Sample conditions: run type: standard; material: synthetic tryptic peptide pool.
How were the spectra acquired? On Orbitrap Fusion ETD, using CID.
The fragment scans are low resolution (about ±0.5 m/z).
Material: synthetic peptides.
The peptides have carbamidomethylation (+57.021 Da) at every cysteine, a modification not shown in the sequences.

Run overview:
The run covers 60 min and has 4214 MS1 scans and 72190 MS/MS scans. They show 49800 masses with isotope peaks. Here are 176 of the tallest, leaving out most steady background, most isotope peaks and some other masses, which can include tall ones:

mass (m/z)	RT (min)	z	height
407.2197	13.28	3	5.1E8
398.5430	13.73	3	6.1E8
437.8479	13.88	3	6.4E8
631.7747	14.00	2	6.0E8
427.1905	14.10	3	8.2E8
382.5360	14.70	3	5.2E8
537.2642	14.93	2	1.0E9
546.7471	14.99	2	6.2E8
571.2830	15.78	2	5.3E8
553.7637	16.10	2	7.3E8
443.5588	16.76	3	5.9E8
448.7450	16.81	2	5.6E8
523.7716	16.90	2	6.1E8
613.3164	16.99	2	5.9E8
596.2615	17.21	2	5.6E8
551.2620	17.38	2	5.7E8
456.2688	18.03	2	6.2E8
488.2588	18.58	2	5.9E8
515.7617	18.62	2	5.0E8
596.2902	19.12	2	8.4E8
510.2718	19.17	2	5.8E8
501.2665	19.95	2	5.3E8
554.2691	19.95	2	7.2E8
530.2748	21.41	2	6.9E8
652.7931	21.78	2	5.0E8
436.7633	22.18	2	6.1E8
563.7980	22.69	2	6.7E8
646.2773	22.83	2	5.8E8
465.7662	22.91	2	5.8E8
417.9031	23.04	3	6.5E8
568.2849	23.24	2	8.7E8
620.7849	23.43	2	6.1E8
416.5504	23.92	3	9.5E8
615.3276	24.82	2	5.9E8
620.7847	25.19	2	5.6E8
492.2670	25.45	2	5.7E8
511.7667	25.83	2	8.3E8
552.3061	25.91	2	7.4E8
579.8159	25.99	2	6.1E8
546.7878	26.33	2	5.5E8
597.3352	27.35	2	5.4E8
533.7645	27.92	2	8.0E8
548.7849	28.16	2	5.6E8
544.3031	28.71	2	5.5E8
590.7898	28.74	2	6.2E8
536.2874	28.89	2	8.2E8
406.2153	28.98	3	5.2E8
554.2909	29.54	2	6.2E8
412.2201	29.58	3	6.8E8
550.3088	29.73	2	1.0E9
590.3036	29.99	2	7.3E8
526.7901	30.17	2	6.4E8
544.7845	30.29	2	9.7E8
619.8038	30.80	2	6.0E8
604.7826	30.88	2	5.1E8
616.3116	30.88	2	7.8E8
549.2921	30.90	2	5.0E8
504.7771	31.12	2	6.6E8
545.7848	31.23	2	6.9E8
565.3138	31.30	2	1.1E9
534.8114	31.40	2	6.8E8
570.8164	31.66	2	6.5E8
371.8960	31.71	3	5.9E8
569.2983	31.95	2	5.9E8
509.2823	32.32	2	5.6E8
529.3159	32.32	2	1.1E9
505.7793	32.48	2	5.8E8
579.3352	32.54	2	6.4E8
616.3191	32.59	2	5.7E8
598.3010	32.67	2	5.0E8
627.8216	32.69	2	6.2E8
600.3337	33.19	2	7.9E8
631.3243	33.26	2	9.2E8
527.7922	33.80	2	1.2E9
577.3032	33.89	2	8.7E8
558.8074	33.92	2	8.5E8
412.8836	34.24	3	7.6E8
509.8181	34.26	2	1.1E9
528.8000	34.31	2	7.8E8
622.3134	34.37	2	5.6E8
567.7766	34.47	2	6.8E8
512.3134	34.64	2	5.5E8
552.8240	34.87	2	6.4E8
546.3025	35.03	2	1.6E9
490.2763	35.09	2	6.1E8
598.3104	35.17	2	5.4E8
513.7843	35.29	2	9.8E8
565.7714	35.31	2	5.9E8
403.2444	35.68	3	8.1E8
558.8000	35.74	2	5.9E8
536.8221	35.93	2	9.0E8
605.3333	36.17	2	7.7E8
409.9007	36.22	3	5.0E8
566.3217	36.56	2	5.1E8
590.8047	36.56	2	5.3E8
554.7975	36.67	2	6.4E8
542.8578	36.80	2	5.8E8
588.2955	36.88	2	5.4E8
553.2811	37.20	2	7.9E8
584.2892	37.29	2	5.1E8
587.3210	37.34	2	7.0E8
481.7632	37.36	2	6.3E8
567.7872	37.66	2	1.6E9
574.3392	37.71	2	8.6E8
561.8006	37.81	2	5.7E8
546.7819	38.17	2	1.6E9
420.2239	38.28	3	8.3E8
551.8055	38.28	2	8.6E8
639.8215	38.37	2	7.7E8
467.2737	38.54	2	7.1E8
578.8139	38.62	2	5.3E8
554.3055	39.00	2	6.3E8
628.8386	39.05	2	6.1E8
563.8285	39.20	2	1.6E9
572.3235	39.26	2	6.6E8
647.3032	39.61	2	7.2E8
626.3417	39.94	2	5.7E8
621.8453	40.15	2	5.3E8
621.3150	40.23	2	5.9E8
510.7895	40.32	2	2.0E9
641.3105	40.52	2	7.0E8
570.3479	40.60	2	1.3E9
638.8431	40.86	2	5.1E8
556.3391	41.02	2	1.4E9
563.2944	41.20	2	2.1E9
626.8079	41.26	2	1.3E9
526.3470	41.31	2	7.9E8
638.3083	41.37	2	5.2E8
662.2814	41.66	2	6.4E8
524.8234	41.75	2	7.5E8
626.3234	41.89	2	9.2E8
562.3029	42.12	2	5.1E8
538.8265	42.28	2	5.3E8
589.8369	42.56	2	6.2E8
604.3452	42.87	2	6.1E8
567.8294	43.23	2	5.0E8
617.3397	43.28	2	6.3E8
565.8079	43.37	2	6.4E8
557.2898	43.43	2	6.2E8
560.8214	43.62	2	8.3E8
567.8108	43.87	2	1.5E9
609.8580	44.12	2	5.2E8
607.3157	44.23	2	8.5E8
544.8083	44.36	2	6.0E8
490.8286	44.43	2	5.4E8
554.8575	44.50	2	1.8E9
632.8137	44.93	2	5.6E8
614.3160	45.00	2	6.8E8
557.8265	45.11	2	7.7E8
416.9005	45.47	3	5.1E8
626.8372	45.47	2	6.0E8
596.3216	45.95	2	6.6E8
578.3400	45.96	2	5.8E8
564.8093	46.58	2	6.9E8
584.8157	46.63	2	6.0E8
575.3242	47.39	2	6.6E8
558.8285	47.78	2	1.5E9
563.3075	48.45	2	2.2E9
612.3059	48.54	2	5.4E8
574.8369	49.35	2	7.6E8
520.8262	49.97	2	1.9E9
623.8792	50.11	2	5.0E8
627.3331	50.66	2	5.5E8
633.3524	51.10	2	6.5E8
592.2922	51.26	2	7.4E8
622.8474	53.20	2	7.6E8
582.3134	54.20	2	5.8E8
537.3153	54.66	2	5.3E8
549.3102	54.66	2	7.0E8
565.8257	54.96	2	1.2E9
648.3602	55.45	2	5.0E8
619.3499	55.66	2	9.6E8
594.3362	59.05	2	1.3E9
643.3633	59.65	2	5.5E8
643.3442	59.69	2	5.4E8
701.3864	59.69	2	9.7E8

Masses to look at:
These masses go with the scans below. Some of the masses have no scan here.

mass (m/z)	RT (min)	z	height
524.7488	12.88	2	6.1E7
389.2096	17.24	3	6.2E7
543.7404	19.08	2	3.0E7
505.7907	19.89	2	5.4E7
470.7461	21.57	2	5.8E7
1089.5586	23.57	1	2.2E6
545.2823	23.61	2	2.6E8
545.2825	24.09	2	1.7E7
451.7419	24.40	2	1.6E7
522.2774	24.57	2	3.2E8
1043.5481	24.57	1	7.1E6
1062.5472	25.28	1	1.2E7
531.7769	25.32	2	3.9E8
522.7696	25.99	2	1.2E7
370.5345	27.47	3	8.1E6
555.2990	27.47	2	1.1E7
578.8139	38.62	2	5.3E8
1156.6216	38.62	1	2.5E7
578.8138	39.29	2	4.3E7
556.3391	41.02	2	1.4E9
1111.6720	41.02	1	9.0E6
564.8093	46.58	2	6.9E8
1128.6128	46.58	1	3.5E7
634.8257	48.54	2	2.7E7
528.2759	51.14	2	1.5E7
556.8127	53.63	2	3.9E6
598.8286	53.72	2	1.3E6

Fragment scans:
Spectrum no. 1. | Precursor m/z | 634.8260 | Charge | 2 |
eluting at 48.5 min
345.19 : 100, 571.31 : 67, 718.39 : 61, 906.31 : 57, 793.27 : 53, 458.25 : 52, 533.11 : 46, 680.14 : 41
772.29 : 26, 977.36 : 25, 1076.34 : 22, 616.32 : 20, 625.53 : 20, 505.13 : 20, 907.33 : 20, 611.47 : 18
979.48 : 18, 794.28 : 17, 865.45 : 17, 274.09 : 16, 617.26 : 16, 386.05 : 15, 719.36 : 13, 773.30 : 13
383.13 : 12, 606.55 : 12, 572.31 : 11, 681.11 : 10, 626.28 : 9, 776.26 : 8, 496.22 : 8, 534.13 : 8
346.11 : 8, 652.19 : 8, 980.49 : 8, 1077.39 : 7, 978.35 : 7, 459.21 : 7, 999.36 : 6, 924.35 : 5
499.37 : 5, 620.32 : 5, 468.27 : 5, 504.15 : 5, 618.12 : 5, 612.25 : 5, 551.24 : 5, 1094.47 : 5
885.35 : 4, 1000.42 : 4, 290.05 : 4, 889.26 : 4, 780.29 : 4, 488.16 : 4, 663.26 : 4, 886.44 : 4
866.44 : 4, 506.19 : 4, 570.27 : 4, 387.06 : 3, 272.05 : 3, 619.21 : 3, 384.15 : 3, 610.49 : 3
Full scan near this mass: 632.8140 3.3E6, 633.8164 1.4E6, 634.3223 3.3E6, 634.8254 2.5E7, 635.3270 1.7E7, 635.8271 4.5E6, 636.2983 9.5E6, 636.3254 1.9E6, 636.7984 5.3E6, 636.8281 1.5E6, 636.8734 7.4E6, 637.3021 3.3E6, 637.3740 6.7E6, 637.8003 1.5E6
Marked peaks:
274.09 → y2 +VR
345.19 → y3 +A
458.25 → y4 +I
571.31 → y5 +L
718.39 → y6 +F
865.45 → y7 +F
979.48 → y8 +N
570.27 → y9²⁺ +C
290.05 → b2 +EC
551.24 → b4 +NF
924.35 → b7 +FLI
1094.47 → b9 +AV
272.05 → b2-H2O
386.05 → b3-H2O
533.11 → b4-H2O
680.14 → b5-H2O
793.27 → b6-H2O
906.31 → b7-H2O
977.36 → b8-H2O
459.21 → y4 iso1
572.31 → y5 iso1
681.11 → b5-H2O iso1
719.36 → y6 iso1
866.44 → y7 iso1
980.49 → y8 iso1
Candidate: ECNFFLIAVR
Confidence in the match: 99%
Alternatives: none

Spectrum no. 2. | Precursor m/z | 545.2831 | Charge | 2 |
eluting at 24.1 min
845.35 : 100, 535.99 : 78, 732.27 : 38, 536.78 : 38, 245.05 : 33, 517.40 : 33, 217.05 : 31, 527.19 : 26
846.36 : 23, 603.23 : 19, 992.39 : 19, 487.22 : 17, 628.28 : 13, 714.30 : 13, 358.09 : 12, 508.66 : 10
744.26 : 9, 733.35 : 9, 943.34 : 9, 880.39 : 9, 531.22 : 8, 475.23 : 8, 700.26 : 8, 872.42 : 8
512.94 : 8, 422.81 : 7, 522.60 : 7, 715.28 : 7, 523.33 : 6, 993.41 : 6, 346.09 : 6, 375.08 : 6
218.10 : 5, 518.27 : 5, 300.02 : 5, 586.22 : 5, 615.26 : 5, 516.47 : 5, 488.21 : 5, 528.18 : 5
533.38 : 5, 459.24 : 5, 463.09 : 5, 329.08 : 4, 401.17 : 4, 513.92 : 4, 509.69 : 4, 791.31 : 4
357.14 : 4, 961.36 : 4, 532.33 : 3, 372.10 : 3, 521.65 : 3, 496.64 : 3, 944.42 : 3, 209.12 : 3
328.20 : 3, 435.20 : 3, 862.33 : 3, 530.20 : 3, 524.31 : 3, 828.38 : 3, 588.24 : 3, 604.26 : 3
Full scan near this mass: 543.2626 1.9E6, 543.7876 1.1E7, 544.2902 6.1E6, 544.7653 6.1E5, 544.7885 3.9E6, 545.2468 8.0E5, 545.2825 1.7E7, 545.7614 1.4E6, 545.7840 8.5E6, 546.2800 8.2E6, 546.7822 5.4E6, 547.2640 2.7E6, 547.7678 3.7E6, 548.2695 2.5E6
Marked peaks:
218.10 → y2 +AK
346.09 → y3 +Q
475.23 → y4 +E
603.23 → y5 +Q
732.27 → y6 +E
845.35 → y7 +L
992.39 → y8 +F
496.64 → y8²⁺
245.05 → b2 +PF
358.09 → b3 +L
487.22 → b4 +E
615.26 → b5 +Q
744.26 → b6 +E
872.42 → b7 +Q
943.34 → b8 +A
328.20 → y3-H2O
329.08 → y3-NH3
586.22 → y5-NH3
714.30 → y6-H2O
828.38 → y7-NH3
217.05 → a2
535.99 → prec-H2O²⁺
488.21 → b4 iso1
604.26 → y5 iso1
733.35 → y6 iso1
846.36 → y7 iso1
944.42 → b8 iso1
993.41 → y8 iso1
Candidate: PFLEQEQAK
Confidence in the match: 99%
Alternatives: none

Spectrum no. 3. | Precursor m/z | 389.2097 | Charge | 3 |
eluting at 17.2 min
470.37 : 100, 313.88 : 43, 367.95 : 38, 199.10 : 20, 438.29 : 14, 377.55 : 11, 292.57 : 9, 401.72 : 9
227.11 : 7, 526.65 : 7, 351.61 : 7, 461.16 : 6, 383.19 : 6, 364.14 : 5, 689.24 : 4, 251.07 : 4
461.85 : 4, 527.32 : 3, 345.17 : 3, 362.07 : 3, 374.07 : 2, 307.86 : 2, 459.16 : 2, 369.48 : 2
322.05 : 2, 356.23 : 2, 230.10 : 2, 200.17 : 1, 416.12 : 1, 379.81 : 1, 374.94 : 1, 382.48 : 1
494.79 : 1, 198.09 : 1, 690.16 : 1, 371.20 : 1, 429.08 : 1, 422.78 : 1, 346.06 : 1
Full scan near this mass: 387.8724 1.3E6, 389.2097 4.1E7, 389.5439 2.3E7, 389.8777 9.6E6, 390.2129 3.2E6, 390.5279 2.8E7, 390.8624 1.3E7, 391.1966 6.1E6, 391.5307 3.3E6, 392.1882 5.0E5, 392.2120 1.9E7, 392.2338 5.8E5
Marked peaks:
689.24 → y5
401.72 → y6²⁺ +L
470.37 → y7²⁺ +H
313.88 → y7³⁺
526.65 → y8²⁺ +I
227.11 → b2 +LI
364.14 → b3 +H
461.16 → y7-H2O²⁺
199.10 → a2
383.19 → prec-H2O³⁺
690.16 → y5 iso1
Candidate: LIHLTEHM[+15.9949]R
Confidence in the match: 99%
Alternatives: none

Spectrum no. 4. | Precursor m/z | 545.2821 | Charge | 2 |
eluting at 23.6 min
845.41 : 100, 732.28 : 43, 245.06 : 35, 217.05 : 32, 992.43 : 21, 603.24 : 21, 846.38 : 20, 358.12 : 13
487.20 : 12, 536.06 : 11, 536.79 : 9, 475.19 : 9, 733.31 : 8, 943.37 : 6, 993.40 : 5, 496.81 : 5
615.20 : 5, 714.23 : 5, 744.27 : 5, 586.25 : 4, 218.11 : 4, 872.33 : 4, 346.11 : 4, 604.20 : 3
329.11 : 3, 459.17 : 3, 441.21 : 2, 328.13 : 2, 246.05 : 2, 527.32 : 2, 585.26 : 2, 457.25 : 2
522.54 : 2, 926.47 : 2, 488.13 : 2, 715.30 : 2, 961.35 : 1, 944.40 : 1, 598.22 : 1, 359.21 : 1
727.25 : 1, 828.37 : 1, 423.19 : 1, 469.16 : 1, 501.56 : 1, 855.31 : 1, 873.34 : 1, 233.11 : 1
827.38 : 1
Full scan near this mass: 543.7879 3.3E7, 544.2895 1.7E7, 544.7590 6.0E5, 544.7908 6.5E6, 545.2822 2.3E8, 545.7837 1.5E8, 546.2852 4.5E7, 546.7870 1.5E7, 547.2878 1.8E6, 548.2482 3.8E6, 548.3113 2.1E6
Same precursor as scan 2. The peaks in common include that scan's y2, y3, y4, y5, y6, y7, y8 and y8²⁺.
Marked peaks:
218.11 → y2 +AK
346.11 → y3 +Q
475.19 → y4 +E
603.24 → y5 +Q
732.28 → y6 +E
845.41 → y7 +L
992.43 → y8 +F
496.81 → y8²⁺
245.06 → b2 +PF
358.12 → b3 +L
487.20 → b4 +E
615.20 → b5 +Q
744.27 → b6 +E
872.33 → b7 +Q
943.37 → b8 +A
328.13 → y3-H2O
329.11 → y3-NH3
585.26 → y5-H2O
586.25 → y5-NH3
714.23 → y6-H2O
217.05 → a2
459.17 → a4
536.06 → prec-H2O²⁺
359.21 → b3 iso1
488.13 → b4 iso1
604.20 → y5 iso1
733.31 → y6 iso1
846.38 → y7 iso1
873.34 → b7 iso1
944.40 → b8 iso1
993.40 → y8 iso1
Candidate: PFLEQEQAK
Confidence in the match: 99%
Alternatives: none

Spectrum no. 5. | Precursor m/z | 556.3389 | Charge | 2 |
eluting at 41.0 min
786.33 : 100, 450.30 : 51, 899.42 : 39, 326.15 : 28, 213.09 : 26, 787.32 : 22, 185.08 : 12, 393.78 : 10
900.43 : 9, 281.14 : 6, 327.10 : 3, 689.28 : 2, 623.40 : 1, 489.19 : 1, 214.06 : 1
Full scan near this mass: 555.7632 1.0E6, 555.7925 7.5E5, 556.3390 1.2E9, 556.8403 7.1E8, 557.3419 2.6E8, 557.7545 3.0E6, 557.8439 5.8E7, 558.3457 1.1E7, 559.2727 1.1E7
Marked peaks:
489.19 → y4
689.28 → y6 +SI
786.33 → y7 +P
393.78 → y7²⁺
899.42 → y8 +L
450.30 → y8²⁺
213.09 → b2 +VI
326.15 → b3 +L
623.40 → b6 +PSI
185.08 → a2
787.32 → y7 iso1
900.43 → y8 iso1
Candidate: VILPSIDNIK
Confidence in the match: 90%
Alternatives: none

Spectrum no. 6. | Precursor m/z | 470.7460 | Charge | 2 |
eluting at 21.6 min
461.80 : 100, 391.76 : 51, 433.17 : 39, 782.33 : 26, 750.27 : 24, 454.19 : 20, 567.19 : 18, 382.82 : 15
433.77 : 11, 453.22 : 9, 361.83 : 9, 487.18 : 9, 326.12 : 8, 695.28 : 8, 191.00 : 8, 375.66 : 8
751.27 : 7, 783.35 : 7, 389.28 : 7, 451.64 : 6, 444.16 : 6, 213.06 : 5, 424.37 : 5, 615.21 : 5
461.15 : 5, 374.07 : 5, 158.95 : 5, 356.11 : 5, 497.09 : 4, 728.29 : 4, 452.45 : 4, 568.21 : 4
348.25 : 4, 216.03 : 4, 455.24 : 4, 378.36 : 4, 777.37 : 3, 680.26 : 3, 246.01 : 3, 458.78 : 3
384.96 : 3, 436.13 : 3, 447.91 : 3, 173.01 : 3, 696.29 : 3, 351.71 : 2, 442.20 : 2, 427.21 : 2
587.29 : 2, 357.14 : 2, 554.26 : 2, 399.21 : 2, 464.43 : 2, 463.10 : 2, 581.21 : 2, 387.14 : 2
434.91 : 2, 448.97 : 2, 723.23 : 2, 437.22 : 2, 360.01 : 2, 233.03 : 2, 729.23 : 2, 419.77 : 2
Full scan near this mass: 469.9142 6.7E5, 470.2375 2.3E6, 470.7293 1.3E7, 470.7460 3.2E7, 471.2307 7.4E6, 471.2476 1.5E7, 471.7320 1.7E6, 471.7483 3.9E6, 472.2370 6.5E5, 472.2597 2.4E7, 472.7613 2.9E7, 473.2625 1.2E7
Marked peaks:
213.06 → y2 +HG
326.12 → y3 +I
454.19 → y4 +Q
567.19 → y5 +L
695.28 → y6 +Q
782.33 → y7 +S
391.76 → y7²⁺
158.95 → b2 +SA
246.01 → b3 +S
374.07 → b4 +Q
487.18 → b5 +L
615.21 → b6 +Q
728.29 → b7 +I
433.17 → b8²⁺ +H
436.13 → y4-H2O
382.82 → y7-H2O²⁺
356.11 → b4-H2O
587.29 → a6
461.80 → prec-H2O²⁺
455.24 → y4 iso1
568.21 → y5 iso1
696.29 → y6 iso1
729.23 → b7 iso1
783.35 → y7 iso1
Candidate: SASQLQIHG
Confidence in the match: 99%
Alternatives: none

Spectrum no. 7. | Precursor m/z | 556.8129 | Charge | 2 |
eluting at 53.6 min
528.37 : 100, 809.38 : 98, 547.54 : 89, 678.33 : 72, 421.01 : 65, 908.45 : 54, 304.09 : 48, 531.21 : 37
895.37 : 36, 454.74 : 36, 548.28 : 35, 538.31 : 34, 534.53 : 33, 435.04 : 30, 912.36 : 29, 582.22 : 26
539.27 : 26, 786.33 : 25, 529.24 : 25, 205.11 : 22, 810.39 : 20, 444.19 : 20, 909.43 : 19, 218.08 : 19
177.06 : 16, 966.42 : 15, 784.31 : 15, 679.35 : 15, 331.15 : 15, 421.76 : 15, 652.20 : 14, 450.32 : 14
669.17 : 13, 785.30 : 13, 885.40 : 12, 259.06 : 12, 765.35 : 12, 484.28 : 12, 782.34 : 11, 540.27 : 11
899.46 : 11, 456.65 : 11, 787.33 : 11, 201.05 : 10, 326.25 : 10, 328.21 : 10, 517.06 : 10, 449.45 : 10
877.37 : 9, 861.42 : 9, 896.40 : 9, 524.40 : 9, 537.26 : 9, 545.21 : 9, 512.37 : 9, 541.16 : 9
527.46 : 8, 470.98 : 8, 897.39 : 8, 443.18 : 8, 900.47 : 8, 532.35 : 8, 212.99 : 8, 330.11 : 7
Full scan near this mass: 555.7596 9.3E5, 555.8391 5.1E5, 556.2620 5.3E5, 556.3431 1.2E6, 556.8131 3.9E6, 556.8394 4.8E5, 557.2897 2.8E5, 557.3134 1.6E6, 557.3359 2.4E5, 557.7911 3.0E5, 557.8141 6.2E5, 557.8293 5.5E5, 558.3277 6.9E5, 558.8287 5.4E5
Marked peaks:
218.08 → y2 +AK
331.15 → y3 +L
444.19 → y4 +I
531.21 → y5 +S
678.33 → y6 +F
809.38 → y7 +M
908.45 → y8 +V
454.74 → y8²⁺
528.37 → y9²⁺ +F
205.11 → b2 +GF
304.09 → b3 +V
435.04 → b4 +M
582.22 → b5 +F
669.17 → b6 +S
782.34 → b7 +I
895.37 → b8 +L
966.42 → b9 +A
201.05 → y2-NH3
877.37 → b8-H2O
177.06 → a2
547.54 → prec-H2O²⁺
532.35 → y5 iso1
679.35 → y6 iso1
810.39 → y7 iso1
896.40 → b8 iso1
909.43 → y8 iso1
Candidate: GFVMFSILAK
Confidence in the match: 99%
Alternatives: none

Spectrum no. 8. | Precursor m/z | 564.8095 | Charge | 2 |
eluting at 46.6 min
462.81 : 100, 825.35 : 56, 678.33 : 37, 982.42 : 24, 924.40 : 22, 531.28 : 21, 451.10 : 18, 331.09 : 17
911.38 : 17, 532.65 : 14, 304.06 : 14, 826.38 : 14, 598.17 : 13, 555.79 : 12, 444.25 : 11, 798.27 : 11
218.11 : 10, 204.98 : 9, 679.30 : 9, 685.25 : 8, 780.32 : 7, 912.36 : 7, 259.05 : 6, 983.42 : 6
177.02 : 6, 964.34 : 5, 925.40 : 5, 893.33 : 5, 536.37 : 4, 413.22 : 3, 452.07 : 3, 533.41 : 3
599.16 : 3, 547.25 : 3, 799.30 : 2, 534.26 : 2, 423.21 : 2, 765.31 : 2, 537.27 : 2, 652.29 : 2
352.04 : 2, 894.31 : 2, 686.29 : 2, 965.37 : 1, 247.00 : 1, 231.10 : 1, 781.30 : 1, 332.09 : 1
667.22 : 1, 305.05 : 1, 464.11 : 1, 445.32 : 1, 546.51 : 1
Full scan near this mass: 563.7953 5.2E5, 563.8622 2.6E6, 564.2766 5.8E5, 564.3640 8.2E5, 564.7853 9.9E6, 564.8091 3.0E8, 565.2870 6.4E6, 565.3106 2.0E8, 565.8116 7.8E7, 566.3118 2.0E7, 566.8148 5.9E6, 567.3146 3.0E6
Compared with scan 7, the neutral mass is about 15.99 Da heavier. Shared peaks include that scan's b2, b3, y2, y3, y4, y5 and y6. Shifted by that mass: that scan's b4 to 451.10, b5 to 598.17, b6 to 685.25, b7 to 798.27, b8 to 911.38.
Marked peaks:
218.11 → y2 +AK
331.09 → y3 +L
444.25 → y4 +I
531.28 → y5 +S
678.33 → y6 +F
825.35 → y7 +M[+15.9949]
413.22 → y7²⁺
924.40 → y8 +V
462.81 → y8²⁺
536.37 → y9²⁺ +F
204.98 → b2 +GF
304.06 → b3 +V
451.10 → b4 +M[+15.9949]
598.17 → b5 +F
685.25 → b6 +S
798.27 → b7 +I
911.38 → b8 +L
982.42 → b9 +A
667.22 → b6-H2O
780.32 → b7-H2O
893.33 → b8-H2O
964.34 → b9-H2O
177.02 → a2
555.79 → prec-H2O²⁺
445.32 → y4 iso1
452.07 → b4 iso1
599.16 → b5 iso1
679.30 → y6 iso1
686.29 → b6 iso1
781.30 → b7-H2O iso1
799.30 → b7 iso1
826.38 → y7 iso1
894.31 → b8-H2O iso1
912.36 → b8 iso1
925.40 → y8 iso1
965.37 → b9-H2O iso1
983.42 → b9 iso1
Candidate: GFVM[+15.9949]FSILAK
Confidence in the match: 99%
Alternatives: none

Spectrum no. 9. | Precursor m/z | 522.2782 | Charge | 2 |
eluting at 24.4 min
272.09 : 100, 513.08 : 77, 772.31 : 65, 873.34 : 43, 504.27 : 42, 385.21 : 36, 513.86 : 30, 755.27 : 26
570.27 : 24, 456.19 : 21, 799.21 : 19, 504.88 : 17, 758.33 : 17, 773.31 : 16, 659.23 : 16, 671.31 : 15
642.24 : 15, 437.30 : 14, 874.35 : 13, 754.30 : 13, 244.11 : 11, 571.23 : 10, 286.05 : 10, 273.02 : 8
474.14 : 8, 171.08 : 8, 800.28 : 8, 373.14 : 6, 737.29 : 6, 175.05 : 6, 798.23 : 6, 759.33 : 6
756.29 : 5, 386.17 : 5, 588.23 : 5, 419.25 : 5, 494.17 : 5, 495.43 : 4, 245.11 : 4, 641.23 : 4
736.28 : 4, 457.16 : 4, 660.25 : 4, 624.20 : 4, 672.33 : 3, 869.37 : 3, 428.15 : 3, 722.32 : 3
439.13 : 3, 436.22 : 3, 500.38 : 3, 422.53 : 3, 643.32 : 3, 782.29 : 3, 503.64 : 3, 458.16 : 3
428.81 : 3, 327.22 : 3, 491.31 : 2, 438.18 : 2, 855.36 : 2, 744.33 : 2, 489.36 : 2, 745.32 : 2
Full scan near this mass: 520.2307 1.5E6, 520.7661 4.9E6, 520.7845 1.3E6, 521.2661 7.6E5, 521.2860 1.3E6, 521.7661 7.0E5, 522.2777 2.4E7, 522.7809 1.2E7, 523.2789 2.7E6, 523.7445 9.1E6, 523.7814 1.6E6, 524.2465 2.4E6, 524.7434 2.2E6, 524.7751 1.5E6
Marked peaks:
175.05 → y1 +R
272.09 → y2 +P
385.21 → y3 +L
456.19 → y4 +A
570.27 → y5 +N
671.31 → y6 +T
758.33 → y7 +S
873.34 → y8 +D
437.30 → y8²⁺
171.08 → b2 +GI
286.05 → b3 +D
373.14 → b4 +S
474.14 → b5 +T
588.23 → b6 +N
659.23 → b7 +A
772.31 → b8 +L
869.37 → b9 +P
855.36 → y8-H2O
641.23 → b7-H2O
642.24 → b7-NH3
754.30 → b8-H2O
755.27 → b8-NH3
744.33 → a8
513.08 → prec-H2O²⁺
386.17 → y3 iso1
457.16 → y4 iso1
571.23 → y5 iso1
643.32 → b7-NH3 iso1
660.25 → b7 iso1
672.33 → y6 iso1
756.29 → b8-NH3 iso1
759.33 → y7 iso1
773.31 → b8 iso1
874.35 → y8 iso1
Candidate: GIDSTNALPR
Confidence in the match: 99%
Alternatives: none

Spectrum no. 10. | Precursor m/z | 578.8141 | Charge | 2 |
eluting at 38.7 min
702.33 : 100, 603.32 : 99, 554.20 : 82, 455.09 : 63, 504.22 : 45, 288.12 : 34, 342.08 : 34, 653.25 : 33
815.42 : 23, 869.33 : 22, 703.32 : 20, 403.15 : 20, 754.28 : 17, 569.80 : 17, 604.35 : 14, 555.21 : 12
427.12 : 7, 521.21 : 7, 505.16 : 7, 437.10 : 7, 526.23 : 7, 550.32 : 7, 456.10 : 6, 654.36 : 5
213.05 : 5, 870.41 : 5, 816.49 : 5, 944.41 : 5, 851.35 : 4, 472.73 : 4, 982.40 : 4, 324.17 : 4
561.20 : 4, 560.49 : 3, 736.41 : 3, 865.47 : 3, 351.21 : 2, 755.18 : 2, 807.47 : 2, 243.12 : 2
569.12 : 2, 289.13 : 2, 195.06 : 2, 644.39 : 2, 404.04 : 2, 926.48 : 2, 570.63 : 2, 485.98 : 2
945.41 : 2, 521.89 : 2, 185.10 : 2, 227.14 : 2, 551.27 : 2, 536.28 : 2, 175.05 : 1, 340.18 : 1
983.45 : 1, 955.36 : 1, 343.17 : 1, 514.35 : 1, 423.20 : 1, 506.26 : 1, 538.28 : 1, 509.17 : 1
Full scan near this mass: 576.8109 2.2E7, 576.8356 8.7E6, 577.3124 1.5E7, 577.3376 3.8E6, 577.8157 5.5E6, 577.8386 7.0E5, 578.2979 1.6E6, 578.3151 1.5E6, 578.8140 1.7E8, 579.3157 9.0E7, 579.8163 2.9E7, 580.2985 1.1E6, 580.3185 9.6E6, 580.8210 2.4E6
Marked peaks:
175.05 → y1 +R
288.12 → y2 +L
403.15 → y3 +D
504.22 → y4 +T
603.32 → y5 +V
702.33 → y6 +V
815.42 → y7 +L
944.41 → y8 +E
472.73 → y8²⁺
521.21 → y9²⁺ +P
213.05 → b2 +DP
342.08 → b3 +E
455.09 → b4 +L
554.20 → b5 +V
653.25 → b6 +V
754.28 → b7 +T
869.33 → b8 +D
982.40 → b9 +L
926.48 → y8-H2O
195.06 → b2-H2O
324.17 → b3-H2O
437.10 → b4-H2O
736.41 → b7-H2O
851.35 → b8-H2O
427.12 → a4
526.23 → a5
569.80 → prec-H2O²⁺
404.04 → y3 iso1
456.10 → b4 iso1
505.16 → y4 iso1
555.21 → b5 iso1
604.35 → y5 iso1
654.36 → b6 iso1
703.32 → y6 iso1
755.18 → b7 iso1
816.49 → y7 iso1
870.41 → b8 iso1
945.41 → y8 iso1
983.45 → b9 iso1
Candidate: DPELVVTDLR
Confidence in the match: 99%
Alternatives: none

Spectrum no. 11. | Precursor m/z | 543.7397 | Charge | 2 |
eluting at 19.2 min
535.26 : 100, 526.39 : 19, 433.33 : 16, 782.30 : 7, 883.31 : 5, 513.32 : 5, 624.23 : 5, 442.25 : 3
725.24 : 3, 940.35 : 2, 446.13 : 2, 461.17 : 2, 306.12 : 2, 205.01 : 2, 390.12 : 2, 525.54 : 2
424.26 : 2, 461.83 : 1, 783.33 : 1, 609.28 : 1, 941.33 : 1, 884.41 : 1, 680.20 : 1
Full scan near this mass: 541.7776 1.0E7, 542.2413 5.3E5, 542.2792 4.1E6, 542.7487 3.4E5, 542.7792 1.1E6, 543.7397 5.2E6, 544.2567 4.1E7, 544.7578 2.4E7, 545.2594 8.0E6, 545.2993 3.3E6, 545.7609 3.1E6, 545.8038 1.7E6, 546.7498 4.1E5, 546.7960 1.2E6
Marked peaks: no assignments
Candidate: unknown

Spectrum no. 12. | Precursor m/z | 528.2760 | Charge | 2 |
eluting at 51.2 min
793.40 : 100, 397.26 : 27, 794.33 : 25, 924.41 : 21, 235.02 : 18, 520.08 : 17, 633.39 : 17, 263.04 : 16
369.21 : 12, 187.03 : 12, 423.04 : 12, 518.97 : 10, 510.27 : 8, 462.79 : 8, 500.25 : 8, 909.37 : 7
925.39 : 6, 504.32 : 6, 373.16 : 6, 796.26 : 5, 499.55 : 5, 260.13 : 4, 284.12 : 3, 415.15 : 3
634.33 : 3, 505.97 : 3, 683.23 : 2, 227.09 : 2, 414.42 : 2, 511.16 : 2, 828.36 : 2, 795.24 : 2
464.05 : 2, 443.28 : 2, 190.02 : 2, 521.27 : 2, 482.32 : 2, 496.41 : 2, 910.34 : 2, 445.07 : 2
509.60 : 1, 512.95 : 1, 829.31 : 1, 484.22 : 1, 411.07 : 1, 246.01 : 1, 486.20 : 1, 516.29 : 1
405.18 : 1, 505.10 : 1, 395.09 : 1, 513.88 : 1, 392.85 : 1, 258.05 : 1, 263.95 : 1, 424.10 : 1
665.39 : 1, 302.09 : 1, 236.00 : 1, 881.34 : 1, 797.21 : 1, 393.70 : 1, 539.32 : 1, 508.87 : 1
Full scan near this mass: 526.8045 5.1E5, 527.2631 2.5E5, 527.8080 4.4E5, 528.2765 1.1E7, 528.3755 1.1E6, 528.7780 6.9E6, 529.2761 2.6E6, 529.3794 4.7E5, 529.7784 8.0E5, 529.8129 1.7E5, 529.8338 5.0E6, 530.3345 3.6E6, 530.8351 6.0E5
Marked peaks: no assignments
Candidate: not identified

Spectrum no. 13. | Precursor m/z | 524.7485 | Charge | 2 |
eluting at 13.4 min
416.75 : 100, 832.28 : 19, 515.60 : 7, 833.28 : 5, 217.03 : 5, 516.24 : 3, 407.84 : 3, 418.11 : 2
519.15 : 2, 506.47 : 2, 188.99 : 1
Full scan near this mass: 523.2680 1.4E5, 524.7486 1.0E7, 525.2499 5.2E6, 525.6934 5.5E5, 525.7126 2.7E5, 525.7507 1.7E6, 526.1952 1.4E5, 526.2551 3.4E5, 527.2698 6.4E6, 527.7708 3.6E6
Marked peaks:
418.11 → y4
519.15 → y5 +T
832.28 → y8 +PSE
416.75 → y8²⁺
217.03 → b2 +SE
407.84 → y8-H2O²⁺
188.99 → a2
515.60 → prec-H2O²⁺
833.28 → y8 iso1
Candidate: SEPSETGVSR
Confidence in the match: 90%
Alternatives: none

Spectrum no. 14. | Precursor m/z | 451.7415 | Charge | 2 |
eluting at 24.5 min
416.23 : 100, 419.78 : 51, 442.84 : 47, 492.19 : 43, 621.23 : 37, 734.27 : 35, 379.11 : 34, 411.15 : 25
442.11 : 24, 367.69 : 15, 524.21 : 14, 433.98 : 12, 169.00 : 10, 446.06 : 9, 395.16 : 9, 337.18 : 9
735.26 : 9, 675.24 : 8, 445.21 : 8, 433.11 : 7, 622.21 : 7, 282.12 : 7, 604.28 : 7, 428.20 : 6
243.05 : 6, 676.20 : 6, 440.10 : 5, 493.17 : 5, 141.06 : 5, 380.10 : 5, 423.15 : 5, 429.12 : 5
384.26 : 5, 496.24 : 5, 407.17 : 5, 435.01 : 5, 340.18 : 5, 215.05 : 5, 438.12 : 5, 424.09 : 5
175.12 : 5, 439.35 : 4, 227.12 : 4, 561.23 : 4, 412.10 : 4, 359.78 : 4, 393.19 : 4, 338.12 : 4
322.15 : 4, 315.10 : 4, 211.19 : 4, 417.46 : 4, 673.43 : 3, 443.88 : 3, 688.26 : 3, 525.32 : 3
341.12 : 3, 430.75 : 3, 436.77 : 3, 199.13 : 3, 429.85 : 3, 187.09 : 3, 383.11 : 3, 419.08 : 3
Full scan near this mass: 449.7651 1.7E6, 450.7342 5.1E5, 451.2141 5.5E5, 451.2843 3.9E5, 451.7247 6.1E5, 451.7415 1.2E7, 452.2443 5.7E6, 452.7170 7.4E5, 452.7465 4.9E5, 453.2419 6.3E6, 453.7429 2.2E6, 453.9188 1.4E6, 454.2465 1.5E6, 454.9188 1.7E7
Marked peaks:
175.12 → y1 +R
322.15 → y2 +M[+15.9949]
379.11 → y3 +G
492.19 → y4 +I
621.23 → y5 +E
734.27 → y6 +L
367.69 → y6²⁺
416.23 → y7²⁺ +P
169.00 → b2 +AP
282.12 → b3 +L
411.15 → b4 +E
524.21 → b5 +I
393.19 → b4-H2O
141.06 → a2
442.84 → prec-H2O²⁺
380.10 → y3 iso1
412.10 → b4 iso1
493.17 → y4 iso1
525.32 → b5 iso1
622.21 → y5 iso1
735.26 → y6 iso1
Candidate: APLEIGM[+15.9949]R
Confidence in the match: 99%
Alternatives: none

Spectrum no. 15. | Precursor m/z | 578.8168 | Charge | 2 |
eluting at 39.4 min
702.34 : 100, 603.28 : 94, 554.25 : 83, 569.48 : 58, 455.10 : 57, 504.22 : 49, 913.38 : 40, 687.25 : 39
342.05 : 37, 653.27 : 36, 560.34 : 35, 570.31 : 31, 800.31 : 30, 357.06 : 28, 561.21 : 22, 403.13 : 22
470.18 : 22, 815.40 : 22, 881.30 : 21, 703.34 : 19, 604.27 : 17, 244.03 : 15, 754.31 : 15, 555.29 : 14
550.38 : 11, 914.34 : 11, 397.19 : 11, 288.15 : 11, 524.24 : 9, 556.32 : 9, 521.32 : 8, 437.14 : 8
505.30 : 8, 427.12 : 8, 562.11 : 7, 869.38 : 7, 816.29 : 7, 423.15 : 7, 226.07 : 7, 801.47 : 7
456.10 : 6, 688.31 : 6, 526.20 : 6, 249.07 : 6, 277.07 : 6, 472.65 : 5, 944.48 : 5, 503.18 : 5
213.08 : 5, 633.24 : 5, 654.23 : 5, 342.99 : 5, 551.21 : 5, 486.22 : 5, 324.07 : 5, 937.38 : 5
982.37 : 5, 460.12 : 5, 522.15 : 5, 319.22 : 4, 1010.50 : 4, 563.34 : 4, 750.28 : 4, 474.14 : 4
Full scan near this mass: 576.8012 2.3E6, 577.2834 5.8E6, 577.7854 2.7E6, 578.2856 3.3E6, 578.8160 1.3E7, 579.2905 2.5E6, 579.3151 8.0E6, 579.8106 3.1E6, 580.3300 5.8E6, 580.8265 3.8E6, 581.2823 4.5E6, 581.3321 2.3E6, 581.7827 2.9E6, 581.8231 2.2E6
Same precursor as scan 10. Recurring here: scan 10's y2, y3, y4, y5, y6, y7, y8 and y9²⁺.
Marked peaks:
288.15 → y2 +LR
403.13 → y3 +D
504.22 → y4 +T
603.28 → y5 +V
702.34 → y6 +V
815.40 → y7 +L
944.48 → y8 +E
521.32 → y9²⁺ +P
213.08 → b2 +DP
342.05 → b3 +E
455.10 → b4 +L
554.25 → b5 +V
653.27 → b6 +V
754.31 → b7 +T
869.38 → b8 +D
982.37 → b9 +L
486.22 → y4-H2O
324.07 → b3-H2O
437.14 → b4-H2O
427.12 → a4
526.20 → a5
569.48 → prec-H2O²⁺
456.10 → b4 iso1
505.30 → y4 iso1
555.29 → b5 iso1
604.27 → y5 iso1
654.23 → b6 iso1
703.34 → y6 iso1
816.29 → y7 iso1
Candidate: DPELVVTDLR
Confidence in the match: 99%
Alternatives: none

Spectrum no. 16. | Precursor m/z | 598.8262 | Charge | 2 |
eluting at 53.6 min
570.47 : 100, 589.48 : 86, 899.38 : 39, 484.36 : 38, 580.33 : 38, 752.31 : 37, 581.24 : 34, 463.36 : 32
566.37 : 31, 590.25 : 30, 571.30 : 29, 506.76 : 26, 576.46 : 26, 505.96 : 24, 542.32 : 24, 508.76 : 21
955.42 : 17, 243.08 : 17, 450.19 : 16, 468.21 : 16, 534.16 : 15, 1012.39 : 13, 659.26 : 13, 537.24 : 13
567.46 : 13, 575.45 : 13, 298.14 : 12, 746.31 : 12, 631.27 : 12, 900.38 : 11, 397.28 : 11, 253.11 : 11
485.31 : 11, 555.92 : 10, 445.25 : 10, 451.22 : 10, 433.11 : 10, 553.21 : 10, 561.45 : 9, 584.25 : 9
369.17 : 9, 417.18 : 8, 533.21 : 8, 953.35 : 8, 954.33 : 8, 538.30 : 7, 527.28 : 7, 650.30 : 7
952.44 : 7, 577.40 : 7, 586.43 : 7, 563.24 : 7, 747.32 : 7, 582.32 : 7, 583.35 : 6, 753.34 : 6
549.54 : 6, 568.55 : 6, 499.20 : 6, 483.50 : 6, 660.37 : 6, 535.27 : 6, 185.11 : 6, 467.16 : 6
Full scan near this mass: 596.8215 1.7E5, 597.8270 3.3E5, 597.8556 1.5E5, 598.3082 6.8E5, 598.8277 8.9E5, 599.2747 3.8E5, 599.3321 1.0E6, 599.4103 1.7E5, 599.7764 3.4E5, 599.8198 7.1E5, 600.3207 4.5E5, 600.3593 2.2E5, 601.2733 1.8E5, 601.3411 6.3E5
Marked peaks: no assignments
Candidate: not identified

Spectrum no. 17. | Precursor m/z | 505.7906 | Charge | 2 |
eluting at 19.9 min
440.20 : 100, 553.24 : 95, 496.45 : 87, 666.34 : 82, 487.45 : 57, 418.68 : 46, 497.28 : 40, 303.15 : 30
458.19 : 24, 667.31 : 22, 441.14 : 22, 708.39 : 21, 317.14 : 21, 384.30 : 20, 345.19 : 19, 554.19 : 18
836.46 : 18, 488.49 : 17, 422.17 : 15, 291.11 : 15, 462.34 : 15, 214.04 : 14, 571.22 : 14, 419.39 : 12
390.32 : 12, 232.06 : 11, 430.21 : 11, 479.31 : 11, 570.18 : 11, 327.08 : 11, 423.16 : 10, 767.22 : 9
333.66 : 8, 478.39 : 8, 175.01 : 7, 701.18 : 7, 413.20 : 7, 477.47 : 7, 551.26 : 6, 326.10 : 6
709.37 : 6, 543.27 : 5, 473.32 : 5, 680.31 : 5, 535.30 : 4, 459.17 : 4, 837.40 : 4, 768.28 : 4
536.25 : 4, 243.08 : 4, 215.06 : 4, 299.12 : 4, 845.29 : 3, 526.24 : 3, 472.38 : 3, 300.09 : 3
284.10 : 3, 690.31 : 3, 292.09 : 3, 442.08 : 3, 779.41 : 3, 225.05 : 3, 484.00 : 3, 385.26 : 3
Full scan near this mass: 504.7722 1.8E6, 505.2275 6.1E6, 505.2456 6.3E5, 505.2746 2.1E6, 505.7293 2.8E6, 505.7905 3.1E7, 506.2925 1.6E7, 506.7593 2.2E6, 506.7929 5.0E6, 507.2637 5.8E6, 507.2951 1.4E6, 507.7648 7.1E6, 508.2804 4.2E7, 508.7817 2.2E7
Marked peaks:
303.15 → y2 +QR
440.20 → y3 +H
553.24 → y4 +I
666.34 → y5 +L
333.66 → y5²⁺
779.41 → y6 +L
390.32 → y6²⁺
462.34 → y8²⁺ +SG
232.06 → b3 +SSG
345.19 → b4 +L
458.19 → b5 +L
571.22 → b6 +I
708.39 → b7 +H
422.17 → y3-H2O
535.30 → y4-H2O
214.04 → b3-H2O
327.08 → b4-H2O
690.31 → b7-H2O
317.14 → a4
430.21 → a5
543.27 → a6
418.68 → y7²⁺ or b8²⁺
836.46 → y7 or b8
496.45 → prec-H2O²⁺
441.14 → y3 iso1
459.17 → b5 iso1
554.19 → y4 iso1
667.31 → y5 iso1
709.37 → b7 iso1
Candidate: SSGLLIHQR
Confidence in the match: 99%
Alternatives: none

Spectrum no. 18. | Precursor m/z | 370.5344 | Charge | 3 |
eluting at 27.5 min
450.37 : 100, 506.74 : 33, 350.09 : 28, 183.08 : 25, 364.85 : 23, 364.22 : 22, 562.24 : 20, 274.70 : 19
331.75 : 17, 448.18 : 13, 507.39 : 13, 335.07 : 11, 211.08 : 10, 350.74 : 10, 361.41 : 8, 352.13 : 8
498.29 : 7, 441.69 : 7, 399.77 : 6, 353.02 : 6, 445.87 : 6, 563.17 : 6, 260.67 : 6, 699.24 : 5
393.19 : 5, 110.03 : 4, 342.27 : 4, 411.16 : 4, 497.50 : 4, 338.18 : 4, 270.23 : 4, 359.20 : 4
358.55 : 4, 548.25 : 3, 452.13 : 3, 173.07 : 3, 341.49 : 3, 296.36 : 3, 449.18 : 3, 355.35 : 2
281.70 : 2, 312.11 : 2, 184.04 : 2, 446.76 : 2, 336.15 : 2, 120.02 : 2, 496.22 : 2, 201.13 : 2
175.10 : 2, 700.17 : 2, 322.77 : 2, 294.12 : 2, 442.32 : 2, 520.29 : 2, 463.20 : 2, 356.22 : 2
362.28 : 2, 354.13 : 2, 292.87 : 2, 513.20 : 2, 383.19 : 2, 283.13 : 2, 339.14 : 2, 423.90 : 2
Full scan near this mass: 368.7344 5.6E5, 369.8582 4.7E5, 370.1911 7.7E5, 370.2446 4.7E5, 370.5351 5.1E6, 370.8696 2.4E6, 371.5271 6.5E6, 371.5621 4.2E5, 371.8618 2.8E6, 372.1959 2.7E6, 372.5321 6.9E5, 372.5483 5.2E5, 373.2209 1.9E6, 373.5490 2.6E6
Marked peaks:
335.07 → y2 +CR
448.18 → y3 +I
562.24 → y4 +N
281.70 → y4²⁺
699.24 → y5 +H
350.09 → y5²⁺
399.77 → y6²⁺ +V
450.37 → y7²⁺ +T
506.74 → y8²⁺ +I
211.08 → b2 +PI
312.11 → b3 +T
411.16 → b4 +V
548.25 → b5 +H
274.70 → b5²⁺
331.75 → b6²⁺ +N
393.19 → b4-H2O
183.08 → a2
364.85 → prec-H2O³⁺
110.03 → immonium H
449.18 → y3 iso1
563.17 → y4 iso1
700.17 → y5 iso1
Candidate: PITVHNICR
Confidence in the match: 99%
Alternatives: none

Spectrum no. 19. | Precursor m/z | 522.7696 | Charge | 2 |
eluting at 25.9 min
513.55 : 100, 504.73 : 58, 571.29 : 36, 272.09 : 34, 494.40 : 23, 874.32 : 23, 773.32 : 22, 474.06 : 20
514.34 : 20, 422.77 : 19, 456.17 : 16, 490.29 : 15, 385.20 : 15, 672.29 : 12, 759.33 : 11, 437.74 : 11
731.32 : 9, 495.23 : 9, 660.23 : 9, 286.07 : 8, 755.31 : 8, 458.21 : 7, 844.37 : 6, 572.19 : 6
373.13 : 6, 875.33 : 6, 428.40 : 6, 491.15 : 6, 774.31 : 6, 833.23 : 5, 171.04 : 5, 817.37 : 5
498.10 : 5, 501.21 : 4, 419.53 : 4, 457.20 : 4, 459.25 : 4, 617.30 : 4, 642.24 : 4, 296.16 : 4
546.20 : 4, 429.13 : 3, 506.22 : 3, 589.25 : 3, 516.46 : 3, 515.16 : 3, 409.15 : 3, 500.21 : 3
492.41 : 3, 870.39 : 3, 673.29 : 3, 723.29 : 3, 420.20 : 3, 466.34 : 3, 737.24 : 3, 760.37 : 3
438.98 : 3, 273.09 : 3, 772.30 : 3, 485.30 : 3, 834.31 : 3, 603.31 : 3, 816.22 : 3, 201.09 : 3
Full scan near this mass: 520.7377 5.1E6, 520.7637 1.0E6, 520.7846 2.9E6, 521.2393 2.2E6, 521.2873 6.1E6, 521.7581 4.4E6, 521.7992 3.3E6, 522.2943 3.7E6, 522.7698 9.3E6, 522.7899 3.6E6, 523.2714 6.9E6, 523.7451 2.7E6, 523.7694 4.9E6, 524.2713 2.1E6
Against scan 9, this peptide measures about 0.98 Da heavier. The peaks in common include that scan's b2, b3, b4, b5, y2, y3 and y8²⁺.
Marked peaks:
272.09 → y2 +PR
385.20 → y3 +L
571.29 → y5 +N[+0.9840]A
672.29 → y6 +T
759.33 → y7 +S
874.32 → y8 +D
437.74 → y8²⁺
494.40 → y9²⁺ +I
171.04 → b2 +GI
286.07 → b3 +D
373.13 → b4 +S
474.06 → b5 +T
589.25 → b6 +N[+0.9840]
660.23 → b7 +A
773.32 → b8 +L
870.39 → b9 +P
642.24 → b7-H2O
755.31 → b8-H2O
456.17 → y4 or b5-H2O
513.55 → prec-H2O²⁺
673.29 → y6 iso1
760.37 → y7 iso1
774.31 → b8 iso1
875.33 → y8 iso1
Candidate: GIDSTN[+0.9840]ALPR
Confidence in the match: 99%
Alternatives: none

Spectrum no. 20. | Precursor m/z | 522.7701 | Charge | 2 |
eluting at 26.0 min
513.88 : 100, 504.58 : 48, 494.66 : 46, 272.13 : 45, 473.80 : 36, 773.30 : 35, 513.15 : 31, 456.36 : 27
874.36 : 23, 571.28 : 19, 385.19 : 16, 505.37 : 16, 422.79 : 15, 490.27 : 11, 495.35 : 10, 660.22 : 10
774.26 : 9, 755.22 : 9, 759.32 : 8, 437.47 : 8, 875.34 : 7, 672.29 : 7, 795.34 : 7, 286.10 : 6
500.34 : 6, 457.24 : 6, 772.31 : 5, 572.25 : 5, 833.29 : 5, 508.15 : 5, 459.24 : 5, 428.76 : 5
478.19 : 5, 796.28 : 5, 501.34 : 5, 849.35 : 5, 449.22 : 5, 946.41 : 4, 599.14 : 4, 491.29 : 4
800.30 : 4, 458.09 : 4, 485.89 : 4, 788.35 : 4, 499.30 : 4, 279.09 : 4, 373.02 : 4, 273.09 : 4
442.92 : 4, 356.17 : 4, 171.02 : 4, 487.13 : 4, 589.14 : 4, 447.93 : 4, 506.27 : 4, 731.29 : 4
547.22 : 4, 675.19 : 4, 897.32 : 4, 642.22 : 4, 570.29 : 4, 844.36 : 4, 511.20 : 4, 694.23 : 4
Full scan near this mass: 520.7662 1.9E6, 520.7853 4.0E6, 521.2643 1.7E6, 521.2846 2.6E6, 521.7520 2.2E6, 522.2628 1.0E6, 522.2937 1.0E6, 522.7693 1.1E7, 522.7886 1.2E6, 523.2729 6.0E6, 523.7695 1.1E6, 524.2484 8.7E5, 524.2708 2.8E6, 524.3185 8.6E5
The same precursor as scan 19 and at about the same time. Shared peaks include scan 19's b8, y2, y3, y5, y6, y7, y8 and y9²⁺.
Marked peaks:
272.13 → y2 +PR
385.19 → y3 +L
456.36 → y4 +A
571.28 → y5 +N[+0.9840]
672.29 → y6 +T
759.32 → y7 +S
874.36 → y8 +D
494.66 → y9²⁺ +I
171.02 → b2 +GI
286.10 → b3 +D
373.02 → b4 +S
589.14 → b6 +TN[+0.9840]
660.22 → b7 +A
773.30 → b8 +L
642.22 → b7-H2O
755.22 → b8-H2O
513.88 → prec-H2O²⁺
457.24 → y4 iso1
774.26 → b8 iso1
875.34 → y8 iso1
Candidate: GIDSTN[+0.9840]ALPR
Confidence in the match: 90%
Alternatives: none

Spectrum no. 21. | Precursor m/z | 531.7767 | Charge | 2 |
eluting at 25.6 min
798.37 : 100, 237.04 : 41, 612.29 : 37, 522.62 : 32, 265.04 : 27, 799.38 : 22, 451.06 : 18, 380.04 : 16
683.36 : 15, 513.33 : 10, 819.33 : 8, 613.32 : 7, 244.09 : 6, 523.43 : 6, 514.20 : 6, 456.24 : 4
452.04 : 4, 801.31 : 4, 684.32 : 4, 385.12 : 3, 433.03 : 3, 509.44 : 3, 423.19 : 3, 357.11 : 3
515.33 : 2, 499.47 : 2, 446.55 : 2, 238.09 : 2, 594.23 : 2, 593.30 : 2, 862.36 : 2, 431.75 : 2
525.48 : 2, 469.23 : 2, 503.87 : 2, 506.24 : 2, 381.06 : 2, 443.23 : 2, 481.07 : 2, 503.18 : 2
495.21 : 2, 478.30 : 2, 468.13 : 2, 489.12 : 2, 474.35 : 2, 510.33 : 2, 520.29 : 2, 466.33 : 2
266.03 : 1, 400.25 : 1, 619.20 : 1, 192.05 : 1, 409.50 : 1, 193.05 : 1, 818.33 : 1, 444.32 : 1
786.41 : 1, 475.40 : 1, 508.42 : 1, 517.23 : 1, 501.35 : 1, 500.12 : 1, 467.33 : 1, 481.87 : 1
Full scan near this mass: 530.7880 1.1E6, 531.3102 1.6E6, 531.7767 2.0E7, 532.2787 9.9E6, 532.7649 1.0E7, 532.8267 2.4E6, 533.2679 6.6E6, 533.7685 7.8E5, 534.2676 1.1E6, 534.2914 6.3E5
Marked peaks:
244.09 → y2 +PK
357.11 → y3 +L
612.29 → y6 +PSA
683.36 → y7 +A
798.37 → y8 +D
265.04 → b2 +TY
380.04 → b3 +D
451.06 → b4 +A
819.33 → b8
594.23 → y6-H2O
433.03 → b4-H2O
801.31 → b8-H2O
237.04 → a2
423.19 → a4
522.62 → prec-H2O²⁺
381.06 → b3 iso1
452.04 → b4 iso1
613.32 → y6 iso1
684.32 → y7 iso1
799.38 → y8 iso1
Candidate: TYDAPSALPK
Confidence in the match: 98%
Alternatives: none

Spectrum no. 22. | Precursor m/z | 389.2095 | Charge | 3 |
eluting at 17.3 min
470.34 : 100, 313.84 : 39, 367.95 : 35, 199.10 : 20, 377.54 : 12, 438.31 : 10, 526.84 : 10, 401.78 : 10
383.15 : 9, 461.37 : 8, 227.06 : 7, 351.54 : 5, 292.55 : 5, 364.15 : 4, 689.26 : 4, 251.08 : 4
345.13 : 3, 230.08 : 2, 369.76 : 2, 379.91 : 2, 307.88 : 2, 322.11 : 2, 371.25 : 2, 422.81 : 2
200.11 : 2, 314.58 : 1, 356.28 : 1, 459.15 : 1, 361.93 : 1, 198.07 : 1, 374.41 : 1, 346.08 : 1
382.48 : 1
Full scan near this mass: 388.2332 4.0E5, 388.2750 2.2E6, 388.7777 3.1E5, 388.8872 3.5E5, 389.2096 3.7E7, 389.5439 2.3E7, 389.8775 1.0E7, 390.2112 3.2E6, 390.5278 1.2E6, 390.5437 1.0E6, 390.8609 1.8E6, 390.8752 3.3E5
Same precursor as scan 3 and at about the same time. Shared peaks include scan 3's b2, b3, y5, y6²⁺, y7²⁺, y7³⁺ and y8²⁺.
Marked peaks:
689.26 → y5
401.78 → y6²⁺ +L
470.34 → y7²⁺ +H
313.84 → y7³⁺
526.84 → y8²⁺ +I
351.54 → y8³⁺
227.06 → b2 +LI
364.15 → b3 +H
461.37 → y7-H2O²⁺
199.10 → a2
383.15 → prec-H2O³⁺
Candidate: LIHLTEHM[+15.9949]R
Confidence in the match: 99%
Alternatives: none

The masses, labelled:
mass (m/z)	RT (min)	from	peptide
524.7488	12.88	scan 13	SEPSETGVSR
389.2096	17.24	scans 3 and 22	LIHLTEHM[+15.9949]R
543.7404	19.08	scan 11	no label
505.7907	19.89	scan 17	SSGLLIHQR
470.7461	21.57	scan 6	SASQLQIHG
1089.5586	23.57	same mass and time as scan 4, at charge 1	PFLEQEQAK
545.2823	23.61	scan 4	PFLEQEQAK
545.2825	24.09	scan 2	PFLEQEQAK
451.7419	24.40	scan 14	APLEIGM[+15.9949]R
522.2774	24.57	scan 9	GIDSTNALPR
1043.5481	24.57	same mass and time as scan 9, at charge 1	GIDSTNALPR
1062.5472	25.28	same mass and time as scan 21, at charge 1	TYDAPSALPK
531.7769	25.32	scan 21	TYDAPSALPK
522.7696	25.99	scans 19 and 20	GIDSTN[+0.9840]ALPR
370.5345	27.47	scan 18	PITVHNICR
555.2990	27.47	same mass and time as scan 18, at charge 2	PITVHNICR
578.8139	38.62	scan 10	DPELVVTDLR
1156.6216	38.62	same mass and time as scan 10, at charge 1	DPELVVTDLR
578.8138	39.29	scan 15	DPELVVTDLR
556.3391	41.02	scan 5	VILPSIDNIK
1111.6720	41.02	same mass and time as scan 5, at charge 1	VILPSIDNIK
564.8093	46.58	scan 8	GFVM[+15.9949]FSILAK
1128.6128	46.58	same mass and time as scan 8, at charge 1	GFVM[+15.9949]FSILAK
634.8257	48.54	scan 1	ECNFFLIAVR
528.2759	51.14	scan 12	no label
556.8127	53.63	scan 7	GFVMFSILAK
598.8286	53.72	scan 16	no label